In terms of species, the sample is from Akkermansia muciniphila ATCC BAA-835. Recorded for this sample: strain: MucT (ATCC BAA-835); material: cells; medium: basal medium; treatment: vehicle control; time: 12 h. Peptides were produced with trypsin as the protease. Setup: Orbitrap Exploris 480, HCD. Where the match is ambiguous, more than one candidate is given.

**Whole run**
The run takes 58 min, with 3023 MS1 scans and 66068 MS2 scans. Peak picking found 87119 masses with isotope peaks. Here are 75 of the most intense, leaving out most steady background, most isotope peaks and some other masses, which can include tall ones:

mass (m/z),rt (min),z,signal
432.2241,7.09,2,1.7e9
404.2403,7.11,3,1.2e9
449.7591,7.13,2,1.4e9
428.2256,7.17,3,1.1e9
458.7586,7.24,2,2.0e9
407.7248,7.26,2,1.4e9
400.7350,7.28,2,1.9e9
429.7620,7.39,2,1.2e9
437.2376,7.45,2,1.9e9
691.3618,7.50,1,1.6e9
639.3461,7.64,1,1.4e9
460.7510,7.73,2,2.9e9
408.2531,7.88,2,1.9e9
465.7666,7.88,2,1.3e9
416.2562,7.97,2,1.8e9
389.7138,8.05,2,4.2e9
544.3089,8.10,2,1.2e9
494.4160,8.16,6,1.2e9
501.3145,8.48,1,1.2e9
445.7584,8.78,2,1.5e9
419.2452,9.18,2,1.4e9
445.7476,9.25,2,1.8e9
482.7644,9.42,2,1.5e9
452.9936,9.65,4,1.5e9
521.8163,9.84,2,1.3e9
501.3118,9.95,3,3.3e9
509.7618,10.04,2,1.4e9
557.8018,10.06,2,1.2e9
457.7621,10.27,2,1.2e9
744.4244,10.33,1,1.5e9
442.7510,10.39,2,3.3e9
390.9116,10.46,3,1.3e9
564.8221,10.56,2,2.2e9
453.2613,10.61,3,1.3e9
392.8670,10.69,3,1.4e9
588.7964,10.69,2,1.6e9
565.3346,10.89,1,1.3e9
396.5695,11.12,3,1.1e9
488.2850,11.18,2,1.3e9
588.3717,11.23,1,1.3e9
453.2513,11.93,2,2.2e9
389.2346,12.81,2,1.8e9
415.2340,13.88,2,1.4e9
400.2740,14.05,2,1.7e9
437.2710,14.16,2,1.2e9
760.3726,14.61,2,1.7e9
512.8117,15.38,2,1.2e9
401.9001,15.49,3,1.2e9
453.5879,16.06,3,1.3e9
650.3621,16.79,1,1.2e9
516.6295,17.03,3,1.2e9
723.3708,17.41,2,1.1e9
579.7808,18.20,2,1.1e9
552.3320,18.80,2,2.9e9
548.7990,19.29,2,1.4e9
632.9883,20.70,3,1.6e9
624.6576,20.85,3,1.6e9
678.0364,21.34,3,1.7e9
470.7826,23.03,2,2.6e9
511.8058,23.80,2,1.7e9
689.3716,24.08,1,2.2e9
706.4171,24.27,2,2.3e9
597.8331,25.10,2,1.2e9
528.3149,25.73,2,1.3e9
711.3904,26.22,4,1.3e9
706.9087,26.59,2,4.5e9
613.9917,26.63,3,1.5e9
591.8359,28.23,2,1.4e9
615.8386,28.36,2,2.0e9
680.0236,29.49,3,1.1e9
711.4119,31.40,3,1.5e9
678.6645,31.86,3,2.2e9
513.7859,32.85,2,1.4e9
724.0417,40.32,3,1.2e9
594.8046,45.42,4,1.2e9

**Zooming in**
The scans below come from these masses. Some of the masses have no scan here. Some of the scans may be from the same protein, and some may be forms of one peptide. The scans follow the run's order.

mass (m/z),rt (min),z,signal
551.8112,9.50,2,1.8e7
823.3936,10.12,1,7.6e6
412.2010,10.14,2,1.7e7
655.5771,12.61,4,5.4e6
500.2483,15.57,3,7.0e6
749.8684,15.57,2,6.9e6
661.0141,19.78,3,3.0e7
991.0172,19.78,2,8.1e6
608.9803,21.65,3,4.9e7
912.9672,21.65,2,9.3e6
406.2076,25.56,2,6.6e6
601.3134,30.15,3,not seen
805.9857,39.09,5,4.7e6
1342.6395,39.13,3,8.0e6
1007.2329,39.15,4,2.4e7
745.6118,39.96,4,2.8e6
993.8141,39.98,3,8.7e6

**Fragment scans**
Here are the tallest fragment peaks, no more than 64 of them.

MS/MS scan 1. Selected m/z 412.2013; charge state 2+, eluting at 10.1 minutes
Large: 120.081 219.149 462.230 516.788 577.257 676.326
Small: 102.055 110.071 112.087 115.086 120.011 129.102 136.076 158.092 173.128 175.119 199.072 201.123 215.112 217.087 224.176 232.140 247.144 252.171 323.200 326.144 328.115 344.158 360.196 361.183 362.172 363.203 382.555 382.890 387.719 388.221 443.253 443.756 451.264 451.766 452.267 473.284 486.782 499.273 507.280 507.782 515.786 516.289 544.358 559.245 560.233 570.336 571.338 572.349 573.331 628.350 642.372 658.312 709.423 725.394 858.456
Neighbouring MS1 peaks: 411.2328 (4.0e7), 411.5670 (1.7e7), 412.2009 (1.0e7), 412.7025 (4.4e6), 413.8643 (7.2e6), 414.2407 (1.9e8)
Sequence: FVDTEGR
How sure: almost certain
Source protein: 50S ribosomal protein L31 (Amuc_1430, B2UKX9)
Peak labels: y(5) (577.257); imm F (120.081); a(2) (219.149); y(4) (462.230); y(6) (676.326); y(2) (232.140); y(1) (175.119); b(2) (247.144); y(5)-H2O (559.245); y(5)-NH3 (560.233); y(1)-NH3 (158.092); y(3) (361.183); imm R-NH3 (112.087); y(2)-NH3 (215.112); imm E (102.055); y(6)-H2O (658.312); b(3) (362.172); b(3)-H2O (344.158)

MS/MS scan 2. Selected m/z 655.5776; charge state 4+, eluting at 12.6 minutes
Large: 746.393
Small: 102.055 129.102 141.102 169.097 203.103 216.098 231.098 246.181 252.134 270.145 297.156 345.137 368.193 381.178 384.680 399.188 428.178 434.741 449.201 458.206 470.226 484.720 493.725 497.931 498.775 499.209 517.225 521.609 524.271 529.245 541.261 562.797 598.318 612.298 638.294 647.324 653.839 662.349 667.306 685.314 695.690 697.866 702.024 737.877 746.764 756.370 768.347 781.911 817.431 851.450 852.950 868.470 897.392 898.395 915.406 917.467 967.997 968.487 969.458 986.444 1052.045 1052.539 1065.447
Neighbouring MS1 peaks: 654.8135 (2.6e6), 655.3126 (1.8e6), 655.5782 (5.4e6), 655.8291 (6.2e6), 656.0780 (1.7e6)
Sequence: TEAWRSGVRHERPSHARQSSTPS
How sure: less likely
Source protein: BPL/LPL catalytic domain-containing protein (CXU22_08305, A0A2N8HCY6), if the peptide is right
Peak labels: b(13)²⁺ (781.911); b(2) (231.098); y(2) (203.103); imm E (102.055); b(13)³⁺ (521.609); y(12)-NH3²⁺ (647.324); y(10)²⁺ (529.245)

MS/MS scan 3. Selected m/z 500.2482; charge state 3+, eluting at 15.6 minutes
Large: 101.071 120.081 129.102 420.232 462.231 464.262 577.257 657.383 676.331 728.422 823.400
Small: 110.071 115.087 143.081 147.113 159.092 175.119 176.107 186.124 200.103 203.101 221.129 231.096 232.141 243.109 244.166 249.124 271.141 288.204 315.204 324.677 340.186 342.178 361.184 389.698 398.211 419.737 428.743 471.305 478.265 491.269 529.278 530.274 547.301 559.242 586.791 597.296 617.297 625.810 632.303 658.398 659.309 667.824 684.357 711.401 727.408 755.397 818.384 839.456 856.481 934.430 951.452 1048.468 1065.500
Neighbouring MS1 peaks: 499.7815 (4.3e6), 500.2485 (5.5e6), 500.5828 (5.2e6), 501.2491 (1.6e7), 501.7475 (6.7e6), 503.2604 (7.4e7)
Relative to scan 1, the neutral mass is about 675.33 Da heavier. Recurring here: scan 1's y(1), y(2), y(3), y(4) and y(5).
Sequence: FTGKNQFVDTEGR
How sure: almost certain
Source protein: 50S ribosomal protein L31 (Amuc_1430, B2UKX9)
Peak labels: imm F (120.081); y(5) (577.257); y(4) (462.231); b(7) (823.400); imm Q (101.071); a(2) (221.129); y(9) (1065.500); y(2) (232.141); y(11)²⁺ (625.810); y(8) (951.452); y(1) (175.119); b(2) (249.124); int. GK (186.124); b(6)-NH3 (659.309); y(12)-NH3²⁺ (667.824); int. TE (231.096); y(11)-NH3²⁺ (617.297); y(3) (361.184); y(10)²⁺ (597.296); b(5)-H2O (530.274); int. TE-CO (203.101); y(8)-NH3 (934.430); y(9)-NH3 (1048.468); int. NQ (243.109); y(5)-H2O (559.242)

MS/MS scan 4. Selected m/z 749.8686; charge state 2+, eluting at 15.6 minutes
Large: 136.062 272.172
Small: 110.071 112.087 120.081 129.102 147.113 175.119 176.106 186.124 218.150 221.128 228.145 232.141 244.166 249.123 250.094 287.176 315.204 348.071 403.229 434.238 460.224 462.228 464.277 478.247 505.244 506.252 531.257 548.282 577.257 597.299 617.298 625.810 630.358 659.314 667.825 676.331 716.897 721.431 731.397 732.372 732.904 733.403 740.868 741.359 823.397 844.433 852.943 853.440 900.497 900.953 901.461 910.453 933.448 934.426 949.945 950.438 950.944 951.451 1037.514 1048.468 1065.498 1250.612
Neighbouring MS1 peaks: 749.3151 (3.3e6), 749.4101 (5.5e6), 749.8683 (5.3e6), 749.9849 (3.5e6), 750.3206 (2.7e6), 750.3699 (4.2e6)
Same neutral mass as scan 3, in a different charge state and at about the same time. Recurring here: scan 3's y(1), y(2), y(4), y(5), y(8), y(9), y(10)²⁺ and y(11)²⁺.
Sequence: FTGKNQFVDTEGR
How sure: almost certain
Source protein: 50S ribosomal protein L31 (Amuc_1430, B2UKX9)
Peak labels: y(9) (1065.498); parent-NH3²⁺ (741.359); y(8) (951.451); y(11)²⁺ (625.810); y(4) (462.228); y(5) (577.257); parent-H2O²⁺ (740.868); y(11) (1250.612); y(2) (232.141); y(1) (175.119); y(10)²⁺ (597.299); b(5) (548.282); a(2) (221.128); y(9)-NH3 (1048.468); y(8)-NH3 (934.426); b(5)-NH3 (531.257); b(2) (249.123); b(4) (434.238); imm F (120.081); b(6)-NH3 (659.314); y(11)-NH3²⁺ (617.298); y(12)-NH3²⁺ (667.825); y(8)-H2O (933.448); imm R-NH3 (112.087); b(9) (1037.514)

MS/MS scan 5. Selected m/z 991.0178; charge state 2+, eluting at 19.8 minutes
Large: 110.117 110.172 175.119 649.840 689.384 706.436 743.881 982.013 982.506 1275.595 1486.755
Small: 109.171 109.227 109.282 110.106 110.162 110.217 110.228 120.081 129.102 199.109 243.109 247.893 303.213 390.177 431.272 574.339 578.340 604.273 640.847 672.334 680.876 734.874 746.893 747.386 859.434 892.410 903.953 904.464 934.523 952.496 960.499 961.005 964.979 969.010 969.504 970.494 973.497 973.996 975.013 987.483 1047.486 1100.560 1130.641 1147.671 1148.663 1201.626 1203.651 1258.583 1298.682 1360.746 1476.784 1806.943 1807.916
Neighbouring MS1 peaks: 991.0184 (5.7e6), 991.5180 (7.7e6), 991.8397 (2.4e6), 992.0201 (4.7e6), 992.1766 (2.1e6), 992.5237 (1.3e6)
Sequence: NQFVDTEGRIDKFQKR
How sure: almost certain
Source protein: 50S ribosomal protein L31 (Amuc_1430, B2UKX9)
Peak labels: parent-NH3²⁺ (982.506); y(5) (706.436); y(11)²⁺ (689.384); y(1) (175.119); b(11) (1275.595); parent-H2O²⁺ (982.013); y(9)²⁺ (574.339); b(2) (243.109); b(3) (390.177); y(11)-NH3²⁺ (680.876); y(2) (303.213); b(15)²⁺ (903.953); b(9) (1047.486); y(9) (1147.671); b(5) (604.273); y(9)-NH3 (1130.641); y(12)²⁺ (746.893); imm F (120.081); y(4) (578.340); y(3) (431.272)

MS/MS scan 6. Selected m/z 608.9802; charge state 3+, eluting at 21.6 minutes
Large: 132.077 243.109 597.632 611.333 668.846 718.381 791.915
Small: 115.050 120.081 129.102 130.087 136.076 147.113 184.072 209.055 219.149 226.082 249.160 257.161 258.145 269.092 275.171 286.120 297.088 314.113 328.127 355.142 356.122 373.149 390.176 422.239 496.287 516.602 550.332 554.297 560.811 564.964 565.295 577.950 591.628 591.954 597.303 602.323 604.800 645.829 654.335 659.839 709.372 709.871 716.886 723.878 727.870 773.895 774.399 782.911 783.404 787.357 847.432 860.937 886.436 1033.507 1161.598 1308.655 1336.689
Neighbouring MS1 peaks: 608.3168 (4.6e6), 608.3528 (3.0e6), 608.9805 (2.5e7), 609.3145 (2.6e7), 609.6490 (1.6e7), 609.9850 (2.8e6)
Against scan 5, the neutral mass is about 156.10 Da lighter. Recurring here: scan 5's b(2) and b(3). Moved by the same mass, divided by the ion's charge: that scan's y(2) to 147.113 (y(1) here), y(3) to 275.171 (y(2) here), y(4) to 422.239 (y(3) here), y(5) to 550.332 (y(4) here), y(9)²⁺ to 496.287 (y(8)²⁺ here).
Sequence: NQFVDTEGRIDKFQK
How sure: almost certain
Source protein: 50S ribosomal protein L31 (Amuc_1430, B2UKX9)
Peak labels: y(13)²⁺ (791.915); y(12)²⁺ (718.381); y(11)²⁺ (668.846); b(2) (243.109); y(10)²⁺ (611.333); y(1)-H2O (129.102); b(2)-NH3 (226.082); imm F (120.081); y(13)-NH3²⁺ (783.404); y(11)-H2O²⁺ (659.839); b(3) (390.176); y(4) (550.332); y(12)-NH3²⁺ (709.871); y(13)-H2O²⁺ (782.911); y(12)-H2O²⁺ (709.372); y(8)²⁺ (496.287); y(3) (422.239); y(14)-NH3²⁺ (847.432); y(2)-NH3 (258.145); y(1) (147.113); y(9)²⁺ (560.811); b(3)-NH3 (373.149); y(2) (275.171); y(2)-H2O (257.161); y(10)-H2O²⁺ (602.323); y(1)-NH3 (130.087); y(11) (1336.689)

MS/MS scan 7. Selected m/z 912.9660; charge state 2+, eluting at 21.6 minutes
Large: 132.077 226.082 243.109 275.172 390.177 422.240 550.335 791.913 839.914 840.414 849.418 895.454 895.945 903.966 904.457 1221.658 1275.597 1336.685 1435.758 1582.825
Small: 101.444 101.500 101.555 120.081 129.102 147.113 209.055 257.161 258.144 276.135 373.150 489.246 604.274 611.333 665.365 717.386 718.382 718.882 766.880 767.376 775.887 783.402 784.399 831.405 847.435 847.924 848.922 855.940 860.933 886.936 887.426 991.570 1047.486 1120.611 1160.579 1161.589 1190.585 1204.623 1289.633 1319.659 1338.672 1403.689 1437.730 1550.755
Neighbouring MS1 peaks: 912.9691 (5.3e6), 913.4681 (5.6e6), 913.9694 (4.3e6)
The same neutral mass as scan 6, in a different charge state and at about the same time. Shared peaks include that scan's y(1), y(2), y(3), y(4), y(10)²⁺, y(11), y(12)²⁺ and y(13)²⁺.
Sequence: NQFVDTEGRIDKFQK
How sure: almost certain
Source protein: 50S ribosomal protein L31 (Amuc_1430, B2UKX9)
Peak labels: b(2) (243.109); parent-NH3²⁺ (904.457); b(3) (390.177); y(11) (1336.685); b(11) (1275.597); y(4) (550.335); parent-H2O²⁺ (903.966); y(3) (422.240); y(10) (1221.658); b(14)²⁺ iso1 (840.414); y(12) (1435.758); y(13)²⁺ (791.913); b(14)²⁺ (839.914); b(2)-NH3 (226.082); y(13) (1582.825); y(2) (275.172); y(2)-NH3 (258.144); b(12) (1403.689); y(8) (991.570); y(2)-H2O (257.161); b(13)²⁺ (775.887); b(13) (1550.755); y(1)-H2O (129.102); imm F (120.081); b(4) (489.246); b(13)-NH3²⁺ (767.376); y(9) (1120.611); b(3)-NH3 (373.150); b(13)-H2O²⁺ (766.880); y(11)-NH3 (1319.659); b(5) (604.274); b(14)-NH3²⁺ (831.405); y(10)²⁺ (611.333); y(12)²⁺ iso1 (718.882); int. QF (276.135); y(14)-NH3²⁺ (847.435); b(10) iso1 (1161.589); y(5) (665.365); b(10) (1160.579); y(14)²⁺ (855.940); b(9) (1047.486); y(1) (147.113); y(12)²⁺ (718.382); y(13)-NH3²⁺ (783.402); y(10)-NH3 (1204.623)

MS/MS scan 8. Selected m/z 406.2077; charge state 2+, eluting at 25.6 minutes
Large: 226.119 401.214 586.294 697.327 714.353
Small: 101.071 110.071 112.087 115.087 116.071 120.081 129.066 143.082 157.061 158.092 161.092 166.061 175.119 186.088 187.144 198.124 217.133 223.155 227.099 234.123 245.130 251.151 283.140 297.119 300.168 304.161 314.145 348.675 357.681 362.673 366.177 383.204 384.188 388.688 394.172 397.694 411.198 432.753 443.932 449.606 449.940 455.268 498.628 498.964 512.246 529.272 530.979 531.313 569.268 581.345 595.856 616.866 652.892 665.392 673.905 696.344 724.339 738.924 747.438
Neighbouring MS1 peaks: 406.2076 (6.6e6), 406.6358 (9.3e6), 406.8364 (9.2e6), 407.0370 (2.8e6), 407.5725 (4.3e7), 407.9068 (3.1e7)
Sequence: NAPQPER
How sure: almost certain
Source protein: Putative periplasmic serine endoprotease DegP-like (mucD, A0A6N2S523)
Peak labels: y(3) (401.214); parent-NH3²⁺ (397.694); y(1) (175.119); y(3)-NH3 (384.188); b(4) (411.198); b(3) (283.140); y(4) (529.272); imm Q (101.071); y(3)-H2O (383.204); b(4)-NH3 (394.172); b(2) (186.088); y(4)-NH3 (512.246); imm R-NH3 (112.087); a(2) (158.092); y(2) (304.161)

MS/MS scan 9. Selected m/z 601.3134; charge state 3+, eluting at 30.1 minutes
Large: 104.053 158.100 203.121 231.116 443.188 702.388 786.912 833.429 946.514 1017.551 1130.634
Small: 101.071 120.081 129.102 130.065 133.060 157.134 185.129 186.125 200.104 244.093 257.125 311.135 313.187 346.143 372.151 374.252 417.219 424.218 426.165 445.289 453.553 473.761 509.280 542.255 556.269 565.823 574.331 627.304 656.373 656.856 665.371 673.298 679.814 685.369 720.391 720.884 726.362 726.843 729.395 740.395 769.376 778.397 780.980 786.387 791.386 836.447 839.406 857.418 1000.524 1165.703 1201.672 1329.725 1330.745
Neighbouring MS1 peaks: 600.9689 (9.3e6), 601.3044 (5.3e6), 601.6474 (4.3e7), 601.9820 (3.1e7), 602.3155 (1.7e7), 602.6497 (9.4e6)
Sequence: LK(ac)SHNYAIHYAESVK
How sure: less likely
Peak labels: y(9) (1017.551); y(7) (833.429); y(8) (946.514); y(9)²⁺ (509.280); y(7)²⁺ (417.219); y(8)²⁺ (473.761); y(9)-NH3 (1000.524); b(12)-H2O²⁺ (726.362)

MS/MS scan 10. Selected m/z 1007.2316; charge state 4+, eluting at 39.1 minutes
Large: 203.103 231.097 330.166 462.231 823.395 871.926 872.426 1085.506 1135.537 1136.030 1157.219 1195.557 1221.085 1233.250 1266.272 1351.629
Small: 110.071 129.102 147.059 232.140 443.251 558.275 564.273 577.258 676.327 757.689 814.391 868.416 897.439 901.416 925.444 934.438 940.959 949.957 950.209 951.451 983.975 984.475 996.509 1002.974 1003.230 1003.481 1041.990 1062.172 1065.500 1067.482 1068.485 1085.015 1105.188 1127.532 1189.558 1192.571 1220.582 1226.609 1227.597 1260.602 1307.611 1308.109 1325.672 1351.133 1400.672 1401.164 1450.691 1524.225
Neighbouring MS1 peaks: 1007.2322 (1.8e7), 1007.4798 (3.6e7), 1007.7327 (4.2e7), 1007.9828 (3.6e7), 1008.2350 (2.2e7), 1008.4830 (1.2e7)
Against scan 3, the neutral mass is about 2527.17 Da heavier. Shared peaks include that scan's y(2), y(4), y(5), y(8) and y(9).
Sequence: TEVIDGVEHFVVSC(pam)GITSDSHPFFTGKNQFVDTEGR
How sure: more likely than not
Source protein: 50S ribosomal protein L31 (Amuc_1430, B2UKX9), if the peptide is right
Peak labels: b(2) (231.097); y(20)²⁺ iso1 (1136.030); b(3) (330.166); y(15)²⁺ iso1 (872.426); a(2) (203.103); y(22)²⁺ iso1 (1221.085); y(24)²⁺ iso1 (1351.629); y(20)²⁺ (1135.537); y(15)²⁺ (871.926); y(4) (462.231); y(7) (823.395); y(6) (676.327); y(17)²⁺ iso1 (984.475); y(5) (577.258); parent-NH3⁴⁺ iso1 (1003.230); y(25)²⁺ iso1 (1401.164); y(22)²⁺ (1220.582); y(23)²⁺ iso1 (1308.109); parent-NH3⁴⁺ iso2 (1003.481); y(19)²⁺ (1085.015); b(10) (1127.532); y(2) (232.140); b(11) (1226.609); y(9) (1065.500); y(24)²⁺ (1351.133); imm H (110.071); y(17)²⁺ (983.975); b(12) (1325.672); y(8) (951.451); y(8)-NH3 (934.438); b(5) (558.275); parent-NH3⁴⁺ (1002.974); y(23)²⁺ (1307.611); y(25)²⁺ (1400.672); b(4) (443.251); y(14)-H2O²⁺ (814.391); b(10)²⁺ (564.273)

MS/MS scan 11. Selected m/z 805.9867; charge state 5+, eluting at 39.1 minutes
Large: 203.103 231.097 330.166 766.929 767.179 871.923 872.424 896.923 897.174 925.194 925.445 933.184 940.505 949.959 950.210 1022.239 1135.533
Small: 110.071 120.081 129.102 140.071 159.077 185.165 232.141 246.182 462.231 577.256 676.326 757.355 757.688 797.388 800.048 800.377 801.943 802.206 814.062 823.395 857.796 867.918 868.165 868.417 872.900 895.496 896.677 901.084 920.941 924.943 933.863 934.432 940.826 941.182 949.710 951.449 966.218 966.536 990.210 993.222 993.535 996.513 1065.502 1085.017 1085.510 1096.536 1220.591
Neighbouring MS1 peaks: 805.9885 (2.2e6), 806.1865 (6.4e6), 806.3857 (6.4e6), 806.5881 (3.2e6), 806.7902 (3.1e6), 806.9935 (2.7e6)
Sequence: TEVIDGVEHFVVSC(pam)GITSDSHPFFTGKNQFVDTEGR
How sure: less likely
Source protein: 50S ribosomal protein L31 (Amuc_1430, B2UKX9), if the peptide is right
Peak labels: b(2) (231.097); a(2) (203.103); y(15)²⁺ iso1 (872.424); b(3) (330.166); y(15)²⁺ (871.923); y(20)²⁺ (1135.533); y(6) (676.326); y(7) (823.395); imm H (110.071); y(20)³⁺ iso1 (757.688); y(19)²⁺ iso1 (1085.510); y(5) (577.256); y(4) (462.231); y(22)²⁺ (1220.591); y(19)²⁺ (1085.017); y(8)-NH3 (934.432); y(9) (1065.502); y(20)³⁺ (757.355); y(22)³⁺ (814.062); y(24)³⁺ (901.084); y(2) (232.141); y(8) (951.449); imm F (120.081)

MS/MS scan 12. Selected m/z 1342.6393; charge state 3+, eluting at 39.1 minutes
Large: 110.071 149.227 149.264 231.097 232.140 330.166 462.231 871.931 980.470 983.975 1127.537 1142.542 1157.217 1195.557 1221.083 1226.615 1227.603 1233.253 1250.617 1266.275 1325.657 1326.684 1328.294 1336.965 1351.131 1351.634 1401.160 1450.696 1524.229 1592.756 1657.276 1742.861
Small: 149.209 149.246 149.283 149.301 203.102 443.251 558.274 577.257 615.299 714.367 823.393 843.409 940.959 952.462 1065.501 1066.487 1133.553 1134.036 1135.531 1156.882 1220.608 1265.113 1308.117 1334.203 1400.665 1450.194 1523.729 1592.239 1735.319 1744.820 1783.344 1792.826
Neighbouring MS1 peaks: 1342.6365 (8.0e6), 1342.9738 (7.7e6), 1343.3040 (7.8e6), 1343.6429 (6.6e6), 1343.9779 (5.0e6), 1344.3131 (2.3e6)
Relative to scan 3, this peptide measures about 2527.17 Da heavier. Shared peaks include scan 3's y(2), y(4), y(5) and y(9).
Sequence: TEVIDGVEHFVVSC(pam)GITSDSHPFFTGKNQFVDTEGR
How sure: more likely than not
Source protein: 50S ribosomal protein L31 (Amuc_1430, B2UKX9), if the peptide is right
Peak labels: y(4) (462.231); y(15)²⁺ (871.931); parent-NH3³⁺ (1336.965); b(3) (330.166); y(17)²⁺ (983.975); y(25)²⁺ iso1 (1401.160); y(26)²⁺ iso1 (1450.696); b(2) (231.097); b(10) (1127.537); y(15) (1742.861); b(11) (1226.615); b(9) (980.470); b(12) (1325.657); y(2) (232.140); b(21)²⁺ (1142.542); imm H (110.071); y(24)²⁺ (1351.131); y(11) (1250.617); y(9) (1065.501); y(26)²⁺ (1450.194); y(5) (577.257); y(32)-H2O²⁺ (1783.344); y(25)²⁺ (1400.665); y(20)²⁺ (1135.531); b(7) (714.367); y(28)²⁺ (1592.239); y(27)²⁺ (1523.729); b(6) (615.299); y(7) (823.393); b(8) (843.409); b(4) (443.251); b(5) (558.274); a(2) (203.102)

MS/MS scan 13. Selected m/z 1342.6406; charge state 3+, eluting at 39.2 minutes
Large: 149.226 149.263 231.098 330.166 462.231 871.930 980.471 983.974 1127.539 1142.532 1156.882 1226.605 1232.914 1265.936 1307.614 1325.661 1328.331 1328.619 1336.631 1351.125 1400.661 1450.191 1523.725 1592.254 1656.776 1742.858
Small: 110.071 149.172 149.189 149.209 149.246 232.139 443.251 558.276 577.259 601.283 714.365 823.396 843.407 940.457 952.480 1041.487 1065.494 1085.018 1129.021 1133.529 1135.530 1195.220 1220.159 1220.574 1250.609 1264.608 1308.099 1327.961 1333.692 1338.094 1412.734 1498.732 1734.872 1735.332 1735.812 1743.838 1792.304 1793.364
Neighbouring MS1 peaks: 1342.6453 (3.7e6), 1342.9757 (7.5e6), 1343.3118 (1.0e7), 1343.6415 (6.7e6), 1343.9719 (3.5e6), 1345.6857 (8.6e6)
Against scan 3, this peptide measures about 2527.18 Da heavier. Recurring here: scan 3's y(2), y(4), y(5) and y(9).
Sequence: TEVIDGVEHFVVSC(pam)GITSDSHPFFTGKNQFVDTEGR
How sure: highly likely
Source protein: 50S ribosomal protein L31 (Amuc_1430, B2UKX9)
Peak labels: y(15)²⁺ (871.930); y(17)²⁺ (983.974); y(24)²⁺ (1351.125); y(4) (462.231); parent-H2O³⁺ (1336.631); y(25)²⁺ (1400.661); y(26)²⁺ (1450.191); b(21)²⁺ (1142.532); y(27)²⁺ (1523.725); b(3) (330.166); y(15) (1742.858); y(28)²⁺ (1592.254); b(2) (231.098); b(11) (1226.605); b(12) (1325.661); b(10) (1127.539); y(33)³⁺ (1232.914); b(9) (980.471); y(29)²⁺ (1656.776); y(34)³⁺ (1265.936); y(23)²⁺ (1307.614); y(2) (232.139); y(9) (1065.494); y(11) (1250.609); b(21)-H2O²⁺ (1133.529); y(20)²⁺ (1135.530); y(22)²⁺ (1220.574); y(16)²⁺ (940.457); imm H (110.071); y(5) (577.259); a(9) (952.480); y(19)²⁺ (1085.018); b(8) (843.407); b(23)²⁺ (1264.608); y(7) (823.396); b(5) (558.276); b(7) (714.365); y(18)²⁺ (1041.487); y(13) (1498.732); b(4) (443.251)

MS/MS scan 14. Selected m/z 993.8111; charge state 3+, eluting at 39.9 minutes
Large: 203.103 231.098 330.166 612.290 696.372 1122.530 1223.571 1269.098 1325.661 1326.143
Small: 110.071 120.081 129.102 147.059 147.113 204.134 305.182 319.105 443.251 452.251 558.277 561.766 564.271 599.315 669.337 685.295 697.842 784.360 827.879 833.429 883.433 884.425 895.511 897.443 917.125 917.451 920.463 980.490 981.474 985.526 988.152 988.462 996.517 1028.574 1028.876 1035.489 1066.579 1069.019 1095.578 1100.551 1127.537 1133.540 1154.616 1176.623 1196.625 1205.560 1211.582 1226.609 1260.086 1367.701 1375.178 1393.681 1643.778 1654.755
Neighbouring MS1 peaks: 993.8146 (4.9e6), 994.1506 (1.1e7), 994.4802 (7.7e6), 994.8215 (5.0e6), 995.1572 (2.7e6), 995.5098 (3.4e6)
Compared with scan 13, this peptide measures about 1046.49 Da lighter. Recurring here: scan 13's b(2), b(3), b(4), b(5), b(10), b(11) and b(12). Shifted by that mass, divided by the ion's charge: scan 13's y(13) to 452.251 (y(4) here), y(15) to 696.372 (y(6) here), y(19)²⁺ to 561.766 (y(10)²⁺ here), y(20)²⁺ to 612.290 (y(11)²⁺ here), y(23)²⁺ to 784.360 (y(14)²⁺ here).
Sequence: TEVIDGVEHFVVSC(pam)GITSDSHPFFTGK
How sure: highly likely
Source protein: 50S ribosomal protein L31 (Amuc_1430, B2UKX9)
Peak labels: b(2) (231.098); y(6) (696.372); b(3) (330.166); y(11) (1223.571); b(12) (1325.661); a(2) (203.103); y(10) (1122.530); y(23)²⁺ (1269.098); y(11)²⁺ (612.290); b(11) (1226.609); y(8) (920.463); y(22)²⁺ (1211.582); y(3) (305.182); y(13) (1393.681); y(20)²⁺ (1133.540); y(1)-H2O (129.102); y(25)²⁺ (1375.178); y(4) (452.251); y(14)²⁺ (784.360); y(2) (204.134); imm H (110.071); b(10) (1127.537); y(9) (1035.489); y(19)²⁺ (1069.019); y(7) (833.429); y(15) (1654.755); y(15)²⁺ (827.879); b(5) (558.277); b(10)²⁺ (564.271); y(23)-H2O²⁺ (1260.086); y(1) (147.113); y(5) (599.315); b(4) (443.251); b(15) (1643.778); y(10)²⁺ (561.766); imm F (120.081); y(11)-H2O (1205.560); int. SC(pam)G (319.105)

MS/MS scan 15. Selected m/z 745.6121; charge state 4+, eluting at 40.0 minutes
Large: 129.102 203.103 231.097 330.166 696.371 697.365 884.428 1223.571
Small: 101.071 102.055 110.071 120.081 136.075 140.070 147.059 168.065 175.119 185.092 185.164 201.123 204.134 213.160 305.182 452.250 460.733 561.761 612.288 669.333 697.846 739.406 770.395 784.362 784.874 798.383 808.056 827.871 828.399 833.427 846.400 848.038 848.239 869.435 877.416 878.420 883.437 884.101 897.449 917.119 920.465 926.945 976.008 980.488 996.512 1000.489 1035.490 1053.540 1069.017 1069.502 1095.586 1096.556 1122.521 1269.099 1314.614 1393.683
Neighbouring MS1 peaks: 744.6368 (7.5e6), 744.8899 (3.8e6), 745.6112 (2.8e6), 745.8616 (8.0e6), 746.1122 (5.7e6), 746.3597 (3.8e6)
The same neutral mass as scan 14, at another charge and at about the same time. Shared peaks include scan 14's y(10)²⁺, y(11), y(11)²⁺, y(13), y(14)²⁺, y(15)²⁺, y(19)²⁺ and y(23)²⁺.
Sequence: TEVIDGVEHFVVSC(pam)GITSDSHPFFTGK
How sure: highly likely
Source protein: 50S ribosomal protein L31 (Amuc_1430, B2UKX9)
Peak labels: b(2) (231.097); a(2) (203.103); y(6) (696.371); y(1)-H2O (129.102); y(11) (1223.571); y(24)³⁺ iso1 (884.428); b(3) (330.166); y(11)²⁺ (612.288); y(23)³⁺ (846.400); y(10) (1122.521); int. VI-CO (185.164); imm H (110.071); y(24)³⁺ (884.101); y(25)³⁺ (917.119); imm F (120.081); y(14)²⁺ (784.362); y(3) (305.182); y(8) (920.465); y(2) (204.134); y(9) (1035.490); int. VI (213.160); y(16)²⁺ (877.416); y(22)³⁺ (808.056); y(4) (452.250); y(19)²⁺ (1069.017); b(14)-H2O²⁺ (784.874); y(7) (833.427); y(10)²⁺ (561.761); y(15)²⁺ (827.871); y(23)²⁺ (1269.099); y(18)²⁺ (1000.489); imm E (102.055); b(13)-H2O²⁺ (697.846); y(13) (1393.683); y(17)²⁺ (926.945); b(9) (980.488); y(8)²⁺ (460.733)

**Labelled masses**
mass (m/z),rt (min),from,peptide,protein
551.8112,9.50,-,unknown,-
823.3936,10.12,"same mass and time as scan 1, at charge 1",FVDTEGR,50S ribosomal protein L31 (B2UKX9)
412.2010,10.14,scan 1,FVDTEGR,50S ribosomal protein L31 (B2UKX9)
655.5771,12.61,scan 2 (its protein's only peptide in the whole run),TEAWRSGVRHERPSHARQSSTPS (only a guess),"BPL/LPL catalytic domain-containing protein (A0A2N8HCY6), if the peptide is right (rests on one peptide)"
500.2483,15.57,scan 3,FTGKNQFVDTEGR,50S ribosomal protein L31 (B2UKX9)
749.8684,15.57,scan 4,FTGKNQFVDTEGR,50S ribosomal protein L31 (B2UKX9)
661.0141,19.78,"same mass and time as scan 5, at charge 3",NQFVDTEGRIDKFQKR,50S ribosomal protein L31 (B2UKX9)
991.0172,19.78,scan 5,NQFVDTEGRIDKFQKR,50S ribosomal protein L31 (B2UKX9)
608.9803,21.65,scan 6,NQFVDTEGRIDKFQK,50S ribosomal protein L31 (B2UKX9)
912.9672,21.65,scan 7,NQFVDTEGRIDKFQK,50S ribosomal protein L31 (B2UKX9)
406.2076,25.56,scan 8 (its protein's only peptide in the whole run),NAPQPER,mucD (rests on one peptide)
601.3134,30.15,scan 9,LK(ac)SHNYAIHYAESVK (only a guess),-
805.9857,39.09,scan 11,TEVIDGVEHFVVSC(pam)GITSDSHPFFTGKNQFVDTEGR (only a guess),"50S ribosomal protein L31 (B2UKX9), if the peptide is right"
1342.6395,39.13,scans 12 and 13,TEVIDGVEHFVVSC(pam)GITSDSHPFFTGKNQFVDTEGR,50S ribosomal protein L31 (B2UKX9)
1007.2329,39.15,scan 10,TEVIDGVEHFVVSC(pam)GITSDSHPFFTGKNQFVDTEGR (uncertain),"50S ribosomal protein L31 (B2UKX9), if the peptide is right"
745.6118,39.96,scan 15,TEVIDGVEHFVVSC(pam)GITSDSHPFFTGK,50S ribosomal protein L31 (B2UKX9)
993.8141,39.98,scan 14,TEVIDGVEHFVVSC(pam)GITSDSHPFFTGK,50S ribosomal protein L31 (B2UKX9)

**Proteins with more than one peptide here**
- Scans 1, 3, 4, 5, 6, 7, 13, 14 and 15: 6 peptides of 50S ribosomal protein L31 (Amuc_1430, B2UKX9). These scans cover residues 52-94 of its 109 residues. Scans 10, 11 and 12 may belong here too.